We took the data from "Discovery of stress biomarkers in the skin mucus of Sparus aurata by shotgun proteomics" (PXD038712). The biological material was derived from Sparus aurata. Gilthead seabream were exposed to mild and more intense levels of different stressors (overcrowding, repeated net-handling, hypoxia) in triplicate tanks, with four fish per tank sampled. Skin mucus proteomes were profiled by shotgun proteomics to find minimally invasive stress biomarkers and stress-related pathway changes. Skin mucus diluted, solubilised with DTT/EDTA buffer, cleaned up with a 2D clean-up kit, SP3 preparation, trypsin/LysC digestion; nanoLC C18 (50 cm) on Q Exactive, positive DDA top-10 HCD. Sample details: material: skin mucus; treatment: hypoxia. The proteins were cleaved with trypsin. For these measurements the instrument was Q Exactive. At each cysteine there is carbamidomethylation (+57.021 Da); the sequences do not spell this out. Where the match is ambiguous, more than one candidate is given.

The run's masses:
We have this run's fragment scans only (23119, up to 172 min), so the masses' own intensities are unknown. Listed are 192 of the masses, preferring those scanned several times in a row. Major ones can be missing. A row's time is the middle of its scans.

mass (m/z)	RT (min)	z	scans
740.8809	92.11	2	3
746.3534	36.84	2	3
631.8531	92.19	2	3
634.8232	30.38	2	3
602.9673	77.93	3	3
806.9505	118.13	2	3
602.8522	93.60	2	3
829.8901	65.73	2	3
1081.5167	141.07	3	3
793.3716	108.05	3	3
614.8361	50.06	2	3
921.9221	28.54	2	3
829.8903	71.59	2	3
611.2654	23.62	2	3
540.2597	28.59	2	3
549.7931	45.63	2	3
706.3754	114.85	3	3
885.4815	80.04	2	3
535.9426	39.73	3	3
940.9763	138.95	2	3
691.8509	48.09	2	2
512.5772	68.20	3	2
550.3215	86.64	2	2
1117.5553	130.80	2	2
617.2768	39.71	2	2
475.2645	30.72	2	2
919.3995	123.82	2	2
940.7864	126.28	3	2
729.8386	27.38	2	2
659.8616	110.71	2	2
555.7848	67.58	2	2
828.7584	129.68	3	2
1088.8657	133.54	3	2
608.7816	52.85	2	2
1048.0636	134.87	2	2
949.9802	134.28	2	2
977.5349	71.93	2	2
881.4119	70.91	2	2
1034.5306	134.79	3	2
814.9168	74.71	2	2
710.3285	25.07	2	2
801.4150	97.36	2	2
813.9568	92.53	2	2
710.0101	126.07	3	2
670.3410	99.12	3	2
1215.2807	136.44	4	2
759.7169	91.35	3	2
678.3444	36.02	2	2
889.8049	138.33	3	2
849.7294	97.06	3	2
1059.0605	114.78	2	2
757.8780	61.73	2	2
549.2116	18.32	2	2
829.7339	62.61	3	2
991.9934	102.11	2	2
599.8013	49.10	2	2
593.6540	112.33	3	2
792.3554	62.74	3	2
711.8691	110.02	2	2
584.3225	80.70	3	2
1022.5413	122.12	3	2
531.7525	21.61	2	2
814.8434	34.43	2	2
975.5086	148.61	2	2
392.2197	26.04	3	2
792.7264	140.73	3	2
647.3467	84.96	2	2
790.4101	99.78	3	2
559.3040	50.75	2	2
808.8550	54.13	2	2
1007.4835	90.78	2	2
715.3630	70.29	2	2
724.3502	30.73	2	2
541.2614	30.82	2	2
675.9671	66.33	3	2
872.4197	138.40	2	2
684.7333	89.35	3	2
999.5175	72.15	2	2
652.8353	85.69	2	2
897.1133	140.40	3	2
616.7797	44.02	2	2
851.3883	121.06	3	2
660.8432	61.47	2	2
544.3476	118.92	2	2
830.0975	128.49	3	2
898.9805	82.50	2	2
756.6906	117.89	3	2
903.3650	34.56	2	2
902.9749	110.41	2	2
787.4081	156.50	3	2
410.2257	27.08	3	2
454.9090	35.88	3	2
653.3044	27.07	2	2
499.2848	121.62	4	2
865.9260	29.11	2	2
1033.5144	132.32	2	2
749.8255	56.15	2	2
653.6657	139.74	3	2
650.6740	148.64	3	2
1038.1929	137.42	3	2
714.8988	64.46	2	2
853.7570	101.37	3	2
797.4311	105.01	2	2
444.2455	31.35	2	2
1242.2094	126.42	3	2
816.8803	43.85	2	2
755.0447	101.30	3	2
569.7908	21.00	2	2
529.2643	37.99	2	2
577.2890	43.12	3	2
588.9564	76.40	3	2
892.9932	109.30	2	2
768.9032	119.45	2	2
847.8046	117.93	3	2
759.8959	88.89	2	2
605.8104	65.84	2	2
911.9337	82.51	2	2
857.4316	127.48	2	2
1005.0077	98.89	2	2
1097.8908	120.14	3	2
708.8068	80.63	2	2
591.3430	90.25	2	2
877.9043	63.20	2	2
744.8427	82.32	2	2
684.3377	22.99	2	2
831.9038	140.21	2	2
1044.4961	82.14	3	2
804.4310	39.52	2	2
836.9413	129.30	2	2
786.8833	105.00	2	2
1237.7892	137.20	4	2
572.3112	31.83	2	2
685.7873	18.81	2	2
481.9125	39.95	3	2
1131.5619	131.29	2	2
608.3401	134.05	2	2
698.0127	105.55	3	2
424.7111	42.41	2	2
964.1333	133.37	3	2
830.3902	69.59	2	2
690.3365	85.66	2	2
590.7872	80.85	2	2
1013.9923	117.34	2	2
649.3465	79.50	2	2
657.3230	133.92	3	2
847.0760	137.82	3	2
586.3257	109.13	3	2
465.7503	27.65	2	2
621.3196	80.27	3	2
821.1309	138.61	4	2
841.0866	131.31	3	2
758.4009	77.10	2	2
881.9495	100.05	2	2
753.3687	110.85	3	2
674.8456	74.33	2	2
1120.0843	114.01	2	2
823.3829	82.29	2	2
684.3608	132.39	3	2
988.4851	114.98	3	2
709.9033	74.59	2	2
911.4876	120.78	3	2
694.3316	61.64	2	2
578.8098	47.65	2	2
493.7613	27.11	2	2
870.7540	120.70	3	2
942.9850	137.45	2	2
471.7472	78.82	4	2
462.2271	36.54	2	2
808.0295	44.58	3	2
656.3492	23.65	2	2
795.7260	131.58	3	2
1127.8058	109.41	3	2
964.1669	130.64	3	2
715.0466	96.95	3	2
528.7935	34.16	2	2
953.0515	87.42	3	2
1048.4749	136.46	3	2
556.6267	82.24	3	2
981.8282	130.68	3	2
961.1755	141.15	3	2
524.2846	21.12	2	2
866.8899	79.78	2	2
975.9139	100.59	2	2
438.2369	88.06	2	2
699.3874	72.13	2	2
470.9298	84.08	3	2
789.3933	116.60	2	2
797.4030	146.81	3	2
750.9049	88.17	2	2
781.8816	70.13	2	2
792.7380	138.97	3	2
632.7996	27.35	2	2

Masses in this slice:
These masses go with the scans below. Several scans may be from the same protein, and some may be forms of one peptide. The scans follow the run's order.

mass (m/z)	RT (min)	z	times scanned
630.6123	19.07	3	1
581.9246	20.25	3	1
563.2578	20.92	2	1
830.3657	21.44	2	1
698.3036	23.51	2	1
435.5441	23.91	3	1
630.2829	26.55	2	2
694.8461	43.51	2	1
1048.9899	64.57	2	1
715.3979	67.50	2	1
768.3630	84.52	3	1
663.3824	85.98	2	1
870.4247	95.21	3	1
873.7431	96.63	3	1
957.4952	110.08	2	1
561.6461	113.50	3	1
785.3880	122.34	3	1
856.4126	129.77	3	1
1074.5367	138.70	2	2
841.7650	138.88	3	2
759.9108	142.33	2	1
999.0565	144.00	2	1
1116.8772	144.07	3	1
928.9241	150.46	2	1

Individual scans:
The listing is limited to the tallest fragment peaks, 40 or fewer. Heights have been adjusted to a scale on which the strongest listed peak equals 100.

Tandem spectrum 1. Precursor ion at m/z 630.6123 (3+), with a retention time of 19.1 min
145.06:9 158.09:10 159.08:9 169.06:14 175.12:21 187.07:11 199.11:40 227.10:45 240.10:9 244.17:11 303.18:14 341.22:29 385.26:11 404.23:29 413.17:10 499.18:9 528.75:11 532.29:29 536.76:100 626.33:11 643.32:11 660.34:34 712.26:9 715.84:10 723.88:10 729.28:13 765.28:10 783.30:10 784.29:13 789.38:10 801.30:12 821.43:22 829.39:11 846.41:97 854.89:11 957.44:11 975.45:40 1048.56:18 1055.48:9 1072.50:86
Fragment ions:
| m/z | ion |
|---|---|
| 175.12 | y1 |
| 303.18 | y2 |
| 404.23 | y3 |
| 532.29 | y4 |
| 660.34 | y5 |
| 789.38 | y6 |
| 846.41 | y7 |
| 975.45 | y8 |
| 1072.50 | y9 |
| 536.76 | y9 2+ |
| 145.06 | b2 |
| 158.09 | y1-NH3 |
| 643.32 | y5-NH3 |
| 829.39 | y7-NH3 |
| 957.44 | y8-H2O |
| 1055.48 | y9-NH3 |
| 729.28 | b8-NH3 |
| 159.08 | int SA |
| 169.06 | int GE-H2O |
| 187.07 | int GE |
| 199.11 | int PE-CO |
| 227.10 | int PE |
| 413.17 | int PEGE |
Candidate: GSRDGGESAPEGEQQTQR picked at isotope +1
Confidence: 90%

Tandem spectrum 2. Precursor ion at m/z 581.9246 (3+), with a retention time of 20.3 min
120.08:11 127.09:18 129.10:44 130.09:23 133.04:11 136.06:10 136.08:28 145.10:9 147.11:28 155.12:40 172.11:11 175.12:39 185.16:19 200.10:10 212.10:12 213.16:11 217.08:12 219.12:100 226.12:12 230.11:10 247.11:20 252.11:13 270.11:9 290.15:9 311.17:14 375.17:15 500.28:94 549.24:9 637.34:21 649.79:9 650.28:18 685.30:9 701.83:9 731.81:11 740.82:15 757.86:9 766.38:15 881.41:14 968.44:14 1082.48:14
Fragment ions:
| m/z | ion |
|---|---|
| 175.12 | y1 |
| 290.15 | y2 |
| 500.28 | y4 |
| 637.34 | y5 |
| 766.38 | y6 |
| 881.41 | y7 |
| 968.44 | y8 |
| 1082.48 | y9 |
| 649.79 | y11 2+ |
| 685.30 | y12 2+ |
| 247.11 | b2 |
| 375.17 | b3 |
| 740.82 | y13-NH3 2+ |
| 311.17 | b3-CH4SO |
| 219.12 | a2 |
| 172.11 | int QA-CO |
| 200.10 | int QA |
| 217.08 | int SE |
Candidate: M[+15.9949]VQASENSDEHPLDR
Confidence: 99%

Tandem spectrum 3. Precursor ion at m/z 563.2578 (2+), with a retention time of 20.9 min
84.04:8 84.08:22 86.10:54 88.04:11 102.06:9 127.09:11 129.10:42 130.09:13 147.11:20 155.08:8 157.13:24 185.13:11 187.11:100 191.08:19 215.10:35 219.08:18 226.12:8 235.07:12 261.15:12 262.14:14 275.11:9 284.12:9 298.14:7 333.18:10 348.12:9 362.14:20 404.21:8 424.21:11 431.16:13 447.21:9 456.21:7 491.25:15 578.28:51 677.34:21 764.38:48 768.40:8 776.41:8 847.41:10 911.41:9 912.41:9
Fragment ions:
| m/z | ion |
|---|---|
| 147.11 | y1 |
| 262.14 | y2 |
| 333.18 | y3 |
| 404.21 | y4 |
| 491.25 | y5 |
| 578.28 | y6 |
| 677.34 | y7 |
| 764.38 | y8 |
| 911.41 | y9 |
| 456.21 | y9 2+ |
| 215.10 | b2 |
| 362.14 | b3 |
| 129.10 | y1-H2O |
| 130.09 | y1-NH3 |
| 847.41 | y9-CH4SO |
| 424.21 | y9-CH4SO 2+ |
| 447.21 | y9-H2O 2+ |
| 298.14 | b3-CH4SO |
| 431.16 | b4-H2O |
| 88.04 | a1 |
| 187.11 | a2 |
| 235.07 | int M[+15.9949]S |
| 84.08 | imm K-NH3 |
| 912.41 | y9 iso1 |
Candidate: DVM[+15.9949]SVSSAADK
Confidence: 99%

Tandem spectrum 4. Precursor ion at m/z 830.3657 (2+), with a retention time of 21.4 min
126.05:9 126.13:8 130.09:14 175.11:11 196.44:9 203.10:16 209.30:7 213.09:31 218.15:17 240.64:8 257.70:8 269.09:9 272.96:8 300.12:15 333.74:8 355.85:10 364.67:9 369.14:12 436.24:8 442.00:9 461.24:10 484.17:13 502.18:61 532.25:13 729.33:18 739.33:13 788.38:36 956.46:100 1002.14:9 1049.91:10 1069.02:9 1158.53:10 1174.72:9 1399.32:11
Fragment ions:
| m/z | ion |
|---|---|
| 218.15 | y2 |
| 461.24 | y5 |
| 788.38 | y8 |
| 956.46 | y10 |
| 1158.53 | y12 |
| 729.33 | y15 2+ |
| 203.10 | b2 |
| 130.09 | y1-NH3 |
| 175.11 | a2 |
| 213.09 | int PD |
| 300.12 | int PDS |
| 502.18 | int PDSSD |
Candidate: TTPDSSDPAPTEAGDAK
Confidence: 90%

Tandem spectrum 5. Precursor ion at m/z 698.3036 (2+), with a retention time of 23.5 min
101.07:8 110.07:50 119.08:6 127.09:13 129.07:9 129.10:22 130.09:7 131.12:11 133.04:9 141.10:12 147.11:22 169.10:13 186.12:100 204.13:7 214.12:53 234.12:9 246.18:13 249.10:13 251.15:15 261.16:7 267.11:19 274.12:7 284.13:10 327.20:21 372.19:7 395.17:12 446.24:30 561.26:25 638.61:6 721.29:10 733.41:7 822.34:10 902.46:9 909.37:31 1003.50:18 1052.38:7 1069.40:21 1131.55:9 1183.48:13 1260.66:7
Fragment ions:
| m/z | ion |
|---|---|
| 147.11 | y1 |
| 204.13 | y2 |
| 261.16 | y3 |
| 446.24 | y5 |
| 561.26 | y6 |
| 721.29 | y7 |
| 822.34 | y8 |
| 909.37 | y9 |
| 1069.40 | y10 |
| 214.12 | b2 |
| 327.20 | b3 |
| 129.10 | y1-H2O |
| 130.09 | y1-NH3 |
| 372.19 | y4-NH3 |
| 1052.38 | y10-NH3 |
| 186.12 | a2 |
| 274.12 | int LC |
| 101.07 | imm Q |
| 133.04 | imm C(cam) |
Candidate: NVLCSTCN[+0.9840]GQGGK
Confidence: 99%

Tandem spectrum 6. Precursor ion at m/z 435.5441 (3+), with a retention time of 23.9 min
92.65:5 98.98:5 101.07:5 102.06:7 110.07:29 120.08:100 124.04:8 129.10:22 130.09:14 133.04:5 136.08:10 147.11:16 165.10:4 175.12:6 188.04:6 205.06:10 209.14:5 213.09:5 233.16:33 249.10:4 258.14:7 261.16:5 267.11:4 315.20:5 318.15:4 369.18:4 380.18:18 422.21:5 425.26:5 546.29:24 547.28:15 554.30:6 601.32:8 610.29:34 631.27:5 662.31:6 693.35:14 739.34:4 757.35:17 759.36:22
Fragment ions:
| m/z | ion |
|---|---|
| 147.11 | y1 |
| 547.28 | y4 |
| 662.31 | y5 |
| 759.36 | y6 |
| 380.18 | y6 2+ |
| 318.15 | b3 |
| 129.10 | y1-H2O |
| 130.09 | y1-NH3 |
| 102.06 | imm E |
Candidate: LGM[+15.9949]LDPDERDK
Confidence: 99%

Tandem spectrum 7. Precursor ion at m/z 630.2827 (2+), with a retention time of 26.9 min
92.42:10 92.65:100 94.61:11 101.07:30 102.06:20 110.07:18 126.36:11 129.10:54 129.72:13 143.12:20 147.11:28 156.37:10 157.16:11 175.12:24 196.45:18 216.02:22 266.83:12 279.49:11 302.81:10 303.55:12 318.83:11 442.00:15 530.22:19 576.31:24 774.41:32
Fragment ions: -
Candidate: unassigned

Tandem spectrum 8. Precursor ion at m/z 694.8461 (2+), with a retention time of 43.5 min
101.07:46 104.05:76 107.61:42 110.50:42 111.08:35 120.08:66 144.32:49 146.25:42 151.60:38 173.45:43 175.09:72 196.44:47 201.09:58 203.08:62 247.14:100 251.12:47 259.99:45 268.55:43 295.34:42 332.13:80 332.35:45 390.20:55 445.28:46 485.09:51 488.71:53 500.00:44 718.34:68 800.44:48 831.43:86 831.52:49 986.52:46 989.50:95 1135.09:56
Fragment ions:
| m/z | ion |
|---|---|
| 390.20 | y3 |
| 986.52 | y8 |
| 203.08 | b2 |
| 332.13 | b3 |
| 175.09 | a2 |
| 101.07 | imm Q |
| 104.05 | imm M |
Candidate: MAEALQNQLNEK
Confidence: 90%

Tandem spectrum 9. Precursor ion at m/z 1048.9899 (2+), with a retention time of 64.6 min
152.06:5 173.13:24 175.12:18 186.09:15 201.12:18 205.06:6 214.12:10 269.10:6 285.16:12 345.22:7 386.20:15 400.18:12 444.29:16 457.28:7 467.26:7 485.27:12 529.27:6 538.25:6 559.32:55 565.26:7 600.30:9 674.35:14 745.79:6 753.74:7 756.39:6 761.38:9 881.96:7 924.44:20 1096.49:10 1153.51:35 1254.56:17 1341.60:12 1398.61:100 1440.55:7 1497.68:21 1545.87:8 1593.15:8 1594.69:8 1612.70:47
Fragment ions:
| m/z | ion |
|---|---|
| 175.12 | y1 |
| 345.22 | y3 |
| 444.29 | y4 |
| 559.32 | y5 |
| 674.35 | y6 |
| 761.38 | y7 |
| 924.44 | y8 |
| 1096.49 | y10 |
| 1153.51 | y11 |
| 1254.56 | y12 |
| 1341.60 | y13 |
| 1398.61 | y14 |
| 1497.68 | y15 |
| 1612.70 | y16 |
| 201.12 | b2 |
| 386.20 | b4 |
| 485.27 | b5 |
| 600.30 | b6 |
| 756.39 | b8 |
| 1594.69 | y16-H2O |
| 467.26 | b5-H2O |
| 173.13 | a2 |
| 457.28 | a5 |
| 186.09 | int AN |
| 214.12 | int NV |
| 285.16 | int VAN |
| 400.18 | int ANVD |
Candidate: TVANVDVGSTGGDYSN[+0.9840]DVVAR
Confidence: 99%

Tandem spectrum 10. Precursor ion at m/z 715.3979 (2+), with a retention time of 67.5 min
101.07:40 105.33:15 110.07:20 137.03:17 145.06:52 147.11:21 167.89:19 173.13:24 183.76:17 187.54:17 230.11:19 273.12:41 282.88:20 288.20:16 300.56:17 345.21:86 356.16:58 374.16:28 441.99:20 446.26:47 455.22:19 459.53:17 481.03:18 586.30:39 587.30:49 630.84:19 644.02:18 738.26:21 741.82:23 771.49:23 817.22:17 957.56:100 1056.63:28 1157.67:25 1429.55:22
Fragment ions:
| m/z | ion |
|---|---|
| 147.11 | y1 |
| 345.21 | y3 |
| 446.26 | y4 |
| 771.49 | y7 |
| 957.56 | y9 |
| 1056.63 | y10 |
| 1157.67 | y11 |
| 145.06 | b2 |
| 273.12 | b3 |
| 374.16 | b4 |
| 356.16 | b4-H2O |
| 455.22 | b5-H2O |
| 230.11 | int QT |
| 101.07 | imm Q |
Candidate: SGQTVGEVLLTPTK
Confidence: 99%

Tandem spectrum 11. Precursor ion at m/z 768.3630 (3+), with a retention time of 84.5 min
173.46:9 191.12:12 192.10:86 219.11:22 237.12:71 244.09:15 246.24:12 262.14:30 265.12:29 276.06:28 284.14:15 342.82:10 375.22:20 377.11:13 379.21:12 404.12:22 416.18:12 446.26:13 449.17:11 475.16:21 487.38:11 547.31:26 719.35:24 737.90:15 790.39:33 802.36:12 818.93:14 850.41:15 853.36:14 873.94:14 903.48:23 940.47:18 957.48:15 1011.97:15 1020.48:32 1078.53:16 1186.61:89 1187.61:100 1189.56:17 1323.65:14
Fragment ions:
| m/z | ion |
|---|---|
| 262.14 | y2 |
| 375.22 | y3 |
| 446.26 | y4 |
| 547.31 | y5 |
| 719.35 | y7 |
| 790.39 | y8 |
| 903.48 | y9 |
| 1186.61 | y11 |
| 265.12 | b2 |
| 873.94 | y16-NH3 2+ |
| 237.12 | a2 |
| 244.09 | int AGD |
| 377.11 | int TCD |
| 379.21 | int LQH |
| 404.12 | int CDQ |
| 475.16 | int CDQA |
| 1187.61 | y11 iso1 |
Candidate: YTCDQALQHPWIAGDTALDK
Confidence: 99%

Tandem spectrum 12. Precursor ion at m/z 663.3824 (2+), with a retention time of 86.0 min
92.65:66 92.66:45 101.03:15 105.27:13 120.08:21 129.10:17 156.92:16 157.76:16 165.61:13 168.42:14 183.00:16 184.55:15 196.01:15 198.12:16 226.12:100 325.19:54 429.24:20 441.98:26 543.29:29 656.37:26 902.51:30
Fragment ions:
| m/z | ion |
|---|---|
| 429.24 | y5 |
| 543.29 | y7 |
| 656.37 | y8 |
| 902.51 | y10 |
| 226.12 | b2 |
| 325.19 | b3 |
| 129.10 | y1-H2O |
| 198.12 | a2 |
| 120.08 | imm F |
Candidate: PQVVFVLGGPGAGK
Confidence: 90%

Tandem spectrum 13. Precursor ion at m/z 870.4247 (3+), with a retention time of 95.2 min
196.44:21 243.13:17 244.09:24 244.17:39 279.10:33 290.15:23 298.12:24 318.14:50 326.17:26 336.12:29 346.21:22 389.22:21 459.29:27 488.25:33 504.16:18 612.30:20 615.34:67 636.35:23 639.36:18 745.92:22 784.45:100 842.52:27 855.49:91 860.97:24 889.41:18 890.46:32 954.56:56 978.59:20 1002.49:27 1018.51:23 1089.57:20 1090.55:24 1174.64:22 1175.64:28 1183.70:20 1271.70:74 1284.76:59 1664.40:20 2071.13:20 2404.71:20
Fragment ions:
| m/z | ion |
|---|---|
| 346.21 | y3 |
| 459.29 | y4 |
| 784.45 | y7 |
| 855.49 | y8 |
| 954.56 | y9 |
| 1174.64 | y11 |
| 1271.70 | y12 |
| 636.35 | y12 2+ |
| 243.13 | b2 |
| 612.30 | b7-H2O |
| 318.14 | int PGY |
| 326.17 | int PEV |
| 488.25 | int PGYVA |
| 1175.64 | y11 iso1 |
Candidate: IEGSGSVMSTACGTPGYVAPEVLAQK
Confidence: 85%
Other possibilities: IEGAGSVM[+15.9949]STACGTPGYVAPEVLAQK, 5%
Different peptides fit this precursor.

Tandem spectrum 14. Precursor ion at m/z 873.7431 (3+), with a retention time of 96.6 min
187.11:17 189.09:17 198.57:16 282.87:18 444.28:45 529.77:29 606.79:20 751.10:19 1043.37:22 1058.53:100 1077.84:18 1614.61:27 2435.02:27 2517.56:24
Fragment ions:
| m/z | ion |
|---|---|
| 444.28 | y4 |
| 1058.53 | y10 |
| 529.77 | y10 2+ |
| 189.09 | b2 |
Candidate: TSAAEEDLSEQSAELPDVESSPLSK
Confidence: 60%
Other possibilities: none of these, 40%

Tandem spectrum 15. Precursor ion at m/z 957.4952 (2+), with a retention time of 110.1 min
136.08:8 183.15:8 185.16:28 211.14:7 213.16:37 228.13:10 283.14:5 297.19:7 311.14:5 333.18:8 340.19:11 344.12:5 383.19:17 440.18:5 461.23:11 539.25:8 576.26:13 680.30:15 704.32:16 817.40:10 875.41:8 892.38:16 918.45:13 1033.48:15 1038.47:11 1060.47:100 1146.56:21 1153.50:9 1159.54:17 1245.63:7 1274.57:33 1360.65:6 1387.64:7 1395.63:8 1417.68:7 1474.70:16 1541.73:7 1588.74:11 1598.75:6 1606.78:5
Fragment ions:
| m/z | ion |
|---|---|
| 333.18 | y3 |
| 461.23 | y4 |
| 576.26 | y5 |
| 704.32 | y6 |
| 817.40 | y7 |
| 918.45 | y8 |
| 1033.48 | y9 |
| 1146.56 | y10 |
| 1245.63 | y11 |
| 1360.65 | y12 |
| 1417.68 | y13 |
| 1474.70 | y14 |
| 1588.74 | y15 |
| 213.16 | b2 |
| 185.16 | a2 |
| 344.12 | int NGGD |
Candidate: LVLNGGDVLDTLQDQGEK
Confidence: 99%
Further peaks fit a co-eluting peptide: GFIGPGIDVPAPDMSTGER, 2+, precursor 958.47. Ions: y6 680.30, y8 892.38, y10 1060.47, y11 1159.54, y12 1274.57, y13 1387.64, y15 1541.73, y16 1598.75

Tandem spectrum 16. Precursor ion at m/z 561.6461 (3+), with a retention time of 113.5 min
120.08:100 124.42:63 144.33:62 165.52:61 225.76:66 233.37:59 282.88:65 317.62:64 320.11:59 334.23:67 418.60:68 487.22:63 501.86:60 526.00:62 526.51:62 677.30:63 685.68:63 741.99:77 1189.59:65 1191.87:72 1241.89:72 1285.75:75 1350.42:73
Fragment ions: -
Candidate: unknown

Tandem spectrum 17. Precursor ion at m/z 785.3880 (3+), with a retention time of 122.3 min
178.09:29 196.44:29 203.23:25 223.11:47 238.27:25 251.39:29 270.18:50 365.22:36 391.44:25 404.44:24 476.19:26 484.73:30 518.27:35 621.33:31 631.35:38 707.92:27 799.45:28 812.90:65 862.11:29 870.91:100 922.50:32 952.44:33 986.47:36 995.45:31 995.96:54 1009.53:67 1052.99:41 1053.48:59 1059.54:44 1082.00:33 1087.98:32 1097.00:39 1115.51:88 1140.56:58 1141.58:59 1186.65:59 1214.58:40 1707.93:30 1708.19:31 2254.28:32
Fragment ions:
| m/z | ion |
|---|---|
| 365.22 | y3 |
| 621.33 | y5 |
| 922.50 | y8 |
| 1009.53 | y9 |
| 1140.56 | y10 |
| 986.47 | b9 |
| 1115.51 | b10 |
| 1214.58 | b11 |
| 995.45 | b18 2+ |
| 484.73 | b9-H2O 2+ |
| 995.96 | b18 2+ iso1 |
Candidate: QRFPLGGDDEVMSSTLQQFAK
Confidence: 90%

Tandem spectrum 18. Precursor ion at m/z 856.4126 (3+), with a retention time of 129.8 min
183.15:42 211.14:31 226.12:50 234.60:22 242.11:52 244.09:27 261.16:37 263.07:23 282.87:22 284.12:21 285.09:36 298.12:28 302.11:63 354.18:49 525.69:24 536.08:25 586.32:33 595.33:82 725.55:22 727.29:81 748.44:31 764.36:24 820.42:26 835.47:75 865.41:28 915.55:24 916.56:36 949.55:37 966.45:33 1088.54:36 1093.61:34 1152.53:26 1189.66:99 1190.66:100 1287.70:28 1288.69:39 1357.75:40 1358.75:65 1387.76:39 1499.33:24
Fragment ions:
| m/z | ion |
|---|---|
| 748.44 | y6 |
| 835.47 | y7 |
| 1189.66 | y11 |
| 595.33 | y11 2+ |
| 1357.75 | y13 |
| 586.32 | y11-H2O 2+ |
| 226.12 | int APG |
| 242.11 | int PGS |
| 284.12 | int DPA |
| 354.18 | int PQQ |
| 727.29 | int PQQEED |
| 1190.66 | y11 iso1 |
| 1358.75 | y13 iso1 |
Candidate: DAEPQQEEDPAPAPGSLSFALLER
Confidence: 60%
Other possibilities: none of these, 40%

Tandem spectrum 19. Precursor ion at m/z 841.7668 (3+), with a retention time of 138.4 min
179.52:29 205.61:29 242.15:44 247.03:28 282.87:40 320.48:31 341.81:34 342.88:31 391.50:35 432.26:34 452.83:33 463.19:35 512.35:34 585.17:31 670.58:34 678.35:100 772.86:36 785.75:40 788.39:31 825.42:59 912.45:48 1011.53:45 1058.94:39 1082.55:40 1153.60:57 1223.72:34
Fragment ions:
| m/z | ion |
|---|---|
| 678.35 | y6 |
| 825.42 | y7 |
| 912.45 | y8 |
| 1011.53 | y9 |
| 1082.55 | y10 |
| 1153.60 | y11 |
| 242.15 | int VAA |
Candidate: SSLETALQAANQGVAAVSFPGSVYR
Confidence: 90%

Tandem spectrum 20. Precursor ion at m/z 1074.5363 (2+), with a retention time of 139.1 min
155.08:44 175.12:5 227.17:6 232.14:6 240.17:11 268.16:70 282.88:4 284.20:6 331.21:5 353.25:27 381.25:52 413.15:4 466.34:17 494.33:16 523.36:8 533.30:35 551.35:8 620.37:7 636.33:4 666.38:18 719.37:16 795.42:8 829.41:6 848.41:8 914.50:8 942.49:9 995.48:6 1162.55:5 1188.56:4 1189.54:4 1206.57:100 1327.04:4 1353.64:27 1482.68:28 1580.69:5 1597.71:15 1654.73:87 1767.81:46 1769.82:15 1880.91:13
Fragment ions:
| m/z | ion |
|---|---|
| 175.12 | y1 |
| 232.14 | y2 |
| 331.21 | y3 |
| 533.30 | y5 |
| 719.37 | y7 |
| 848.41 | y8 |
| 995.48 | y9 |
| 1206.57 | y11 |
| 1353.64 | y12 |
| 1482.68 | y13 |
| 1597.71 | y14 |
| 1654.73 | y15 |
| 1767.81 | y16 |
| 1880.91 | y17 |
| 155.08 | b2 |
| 268.16 | b3 |
| 381.25 | b4 |
| 494.33 | b5 |
| 551.35 | b6 |
| 666.38 | b7 |
| 795.42 | b8 |
| 942.49 | b9 |
| 1188.56 | y11-H2O |
| 1189.54 | y11-NH3 |
| 1580.69 | y14-NH3 |
| 240.17 | a3 |
| 353.25 | a4 |
| 466.34 | a5 |
| 523.36 | a6 |
| 914.50 | a9 |
| 227.17 | int IL |
| 284.20 | int GIL |
Candidate: PGILLGDEFPNFEADTTVGR
Confidence: 99%

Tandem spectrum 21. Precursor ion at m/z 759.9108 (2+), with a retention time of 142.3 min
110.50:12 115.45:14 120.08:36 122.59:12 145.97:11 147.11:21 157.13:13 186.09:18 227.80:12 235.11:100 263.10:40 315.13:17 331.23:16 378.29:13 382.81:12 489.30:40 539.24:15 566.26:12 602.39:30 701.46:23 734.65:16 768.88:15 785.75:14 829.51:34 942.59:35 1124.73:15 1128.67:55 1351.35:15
Fragment ions:
| m/z | ion |
|---|---|
| 147.11 | y1 |
| 331.23 | y3 |
| 489.30 | y5 |
| 602.39 | y6 |
| 701.46 | y7 |
| 829.51 | y8 |
| 942.59 | y9 |
| 1128.67 | y11 |
| 263.10 | b2 |
| 235.11 | a2 |
| 186.09 | int QG |
| 315.13 | int QGE |
| 120.08 | imm F |
Candidate: DFQGELQVLSAAIK
Confidence: 99%

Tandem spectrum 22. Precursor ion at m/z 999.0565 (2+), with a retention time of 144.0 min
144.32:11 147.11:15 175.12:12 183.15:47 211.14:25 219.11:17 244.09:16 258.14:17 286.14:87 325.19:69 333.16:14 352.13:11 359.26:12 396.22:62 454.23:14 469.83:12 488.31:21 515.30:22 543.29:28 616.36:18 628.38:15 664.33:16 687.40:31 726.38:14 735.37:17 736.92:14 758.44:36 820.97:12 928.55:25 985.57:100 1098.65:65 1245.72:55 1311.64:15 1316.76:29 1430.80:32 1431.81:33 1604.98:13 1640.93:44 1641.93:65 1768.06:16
Fragment ions:
| m/z | ion |
|---|---|
| 147.11 | y1 |
| 359.26 | y3 |
| 488.31 | y4 |
| 616.36 | y5 |
| 687.40 | y6 |
| 758.44 | y7 |
| 928.55 | y9 |
| 985.57 | y10 |
| 1098.65 | y11 |
| 1245.72 | y12 |
| 1316.76 | y13 |
| 1430.80 | y14 |
| 1640.93 | y16 |
| 820.97 | y16 2+ |
| 286.14 | b3 |
| 454.23 | b5 |
| 664.33 | b7-NH3 |
| 735.37 | b8-NH3 |
| 258.14 | a3 |
| 183.15 | int PI-CO |
| 211.14 | int PI |
| 219.11 | int AF |
| 325.19 | int PIN |
| 333.16 | int NAF |
| 396.22 | int APIN |
| 543.29 | int PINAF |
| 1431.81 | y14 iso1 |
| 1641.93 | y16 iso1 |
Candidate: GDLAPINAFIGGLAAQEVIK
Confidence: 99%

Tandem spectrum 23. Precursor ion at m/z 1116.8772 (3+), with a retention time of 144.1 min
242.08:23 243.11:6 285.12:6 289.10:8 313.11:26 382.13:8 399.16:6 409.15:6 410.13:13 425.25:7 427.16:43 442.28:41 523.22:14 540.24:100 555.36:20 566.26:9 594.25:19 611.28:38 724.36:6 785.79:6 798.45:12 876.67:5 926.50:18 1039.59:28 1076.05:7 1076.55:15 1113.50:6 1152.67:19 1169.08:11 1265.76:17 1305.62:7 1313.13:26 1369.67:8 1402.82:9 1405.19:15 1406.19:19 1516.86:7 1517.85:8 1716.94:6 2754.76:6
Fragment ions:
| m/z | ion |
|---|---|
| 442.28 | y4 |
| 555.36 | y5 |
| 798.45 | y7 |
| 926.50 | y8 |
| 1039.59 | y9 |
| 1152.67 | y10 |
| 1265.76 | y11 |
| 1402.82 | y12 |
| 1516.86 | y13 |
| 1716.94 | y15 |
| 1076.05 | y19 2+ |
| 1169.08 | y20 2+ |
| 1313.13 | y22 2+ |
| 1369.67 | y23 2+ |
| 1405.19 | y24 2+ |
| 242.08 | b3 |
| 313.11 | b4 |
| 427.16 | b5 |
| 540.24 | b6 |
| 611.28 | b7 |
| 724.36 | b8 |
| 425.25 | y4-NH3 |
| 409.15 | b5-H2O |
| 410.13 | b5-NH3 |
| 523.22 | b6-NH3 |
| 594.25 | b7-NH3 |
| 285.12 | a4 |
| 399.16 | a5 |
| 243.11 | int QN |
| 289.10 | int CQ |
| 1076.55 | y19 2+ iso1 |
Candidate: SN[-17.0265]GANLAICQWGFDDEANHLLLQNELPAVR
Confidence: 70%
Other possibilities: none of these, 30%

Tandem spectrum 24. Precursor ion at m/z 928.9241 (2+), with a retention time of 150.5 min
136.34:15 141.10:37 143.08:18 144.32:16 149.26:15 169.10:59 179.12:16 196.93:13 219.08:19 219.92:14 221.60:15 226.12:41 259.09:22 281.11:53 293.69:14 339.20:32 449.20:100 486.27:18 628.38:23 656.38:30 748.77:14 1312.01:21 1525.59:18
Fragment ions:
| m/z | ion |
|---|---|
| 281.11 | y2 |
| 449.20 | y4 |
| 219.08 | b2 |
| 339.20 | int PQL |
| 486.27 | int PQLF |
| 656.38 | int PQLFGL |
Candidate: SMEEFEPQLFGLPAFD
Confidence: 60%
Other possibilities: none of these, 40%

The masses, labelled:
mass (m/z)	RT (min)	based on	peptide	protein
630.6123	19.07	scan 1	GSRDGGESAPEGEQQTQR picked at isotope +1	YBX1
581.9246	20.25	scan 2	M[+15.9949]VQASENSDEHPLDR	PARP2
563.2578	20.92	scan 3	DVM[+15.9949]SVSSAADK	prdx6
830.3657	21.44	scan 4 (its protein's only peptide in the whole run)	TTPDSSDPAPTEAGDAK	dnttip2 (rests on one peptide)
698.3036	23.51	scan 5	NVLCSTCN[+0.9840]GQGGK	DNAJA2
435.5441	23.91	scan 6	LGM[+15.9949]LDPDERDK	prdx6
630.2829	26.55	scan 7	no label	-
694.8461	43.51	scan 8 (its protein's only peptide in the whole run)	MAEALQNQLNEK	HIP1 (rests on one peptide)
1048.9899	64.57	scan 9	TVANVDVGSTGGDYSN[+0.9840]DVVAR	Lysozyme g (A0A671VMJ6)
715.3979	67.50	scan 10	SGQTVGEVLLTPTK	GART
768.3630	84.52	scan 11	YTCDQALQHPWIAGDTALDK	CAMK1
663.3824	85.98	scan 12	PQVVFVLGGPGAGK	CMPK1
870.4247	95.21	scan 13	IEGSGSVMSTACGTPGYVAPEVLAQK	CAMK1
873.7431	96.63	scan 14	TSAAEEDLSEQSAELPDVESSPLSK (uncertain)	Uncharacterized protein (A0A671X5H1), if the peptide is right
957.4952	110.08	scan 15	LVLNGGDVLDTLQDQGEK	GCLC
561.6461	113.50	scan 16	no label	-
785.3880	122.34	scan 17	QRFPLGGDDEVMSSTLQQFAK	APPL1
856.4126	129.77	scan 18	DAEPQQEEDPAPAPGSLSFALLER (uncertain)	cnp, if the peptide is right
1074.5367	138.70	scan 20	PGILLGDEFPNFEADTTVGR	prdx6
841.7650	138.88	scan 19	SSLETALQAANQGVAAVSFPGSVYR	GART
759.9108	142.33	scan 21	DFQGELQVLSAAIK	Arachidonate 12-lipoxygenase, 12R-type-like (A0A671WZH0)
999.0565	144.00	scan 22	GDLAPINAFIGGLAAQEVIK	uba7
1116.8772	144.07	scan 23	SN[-17.0265]GANLAICQWGFDDEANHLLLQNELPAVR (uncertain)	CCT5, if the peptide is right
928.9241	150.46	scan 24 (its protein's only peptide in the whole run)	SMEEFEPQLFGLPAFD (uncertain)	PUDP, if the peptide is right (rests on one peptide)

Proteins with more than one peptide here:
- Scans 3, 6 and 20: 3 peptides of Peroxiredoxin-6 (prdx6, A0A671V7L5). These scans cover residues 2-21, 84-94 and 112-122 of its 229 residues.
- Scans 10 and 19: 2 peptides of Trifunctional purine biosynthetic protein adenosine-3 (GART, A0A671XRT1). These scans cover residues 393-417 and 646-659 of its 1010 residues.
- Scans 11 and 13: 2 peptides of Calcium/calmodulin dependent protein kinase I (CAMK1, A0A671W072). These scans cover residues 220-245 and 317-336 of its 418 residues.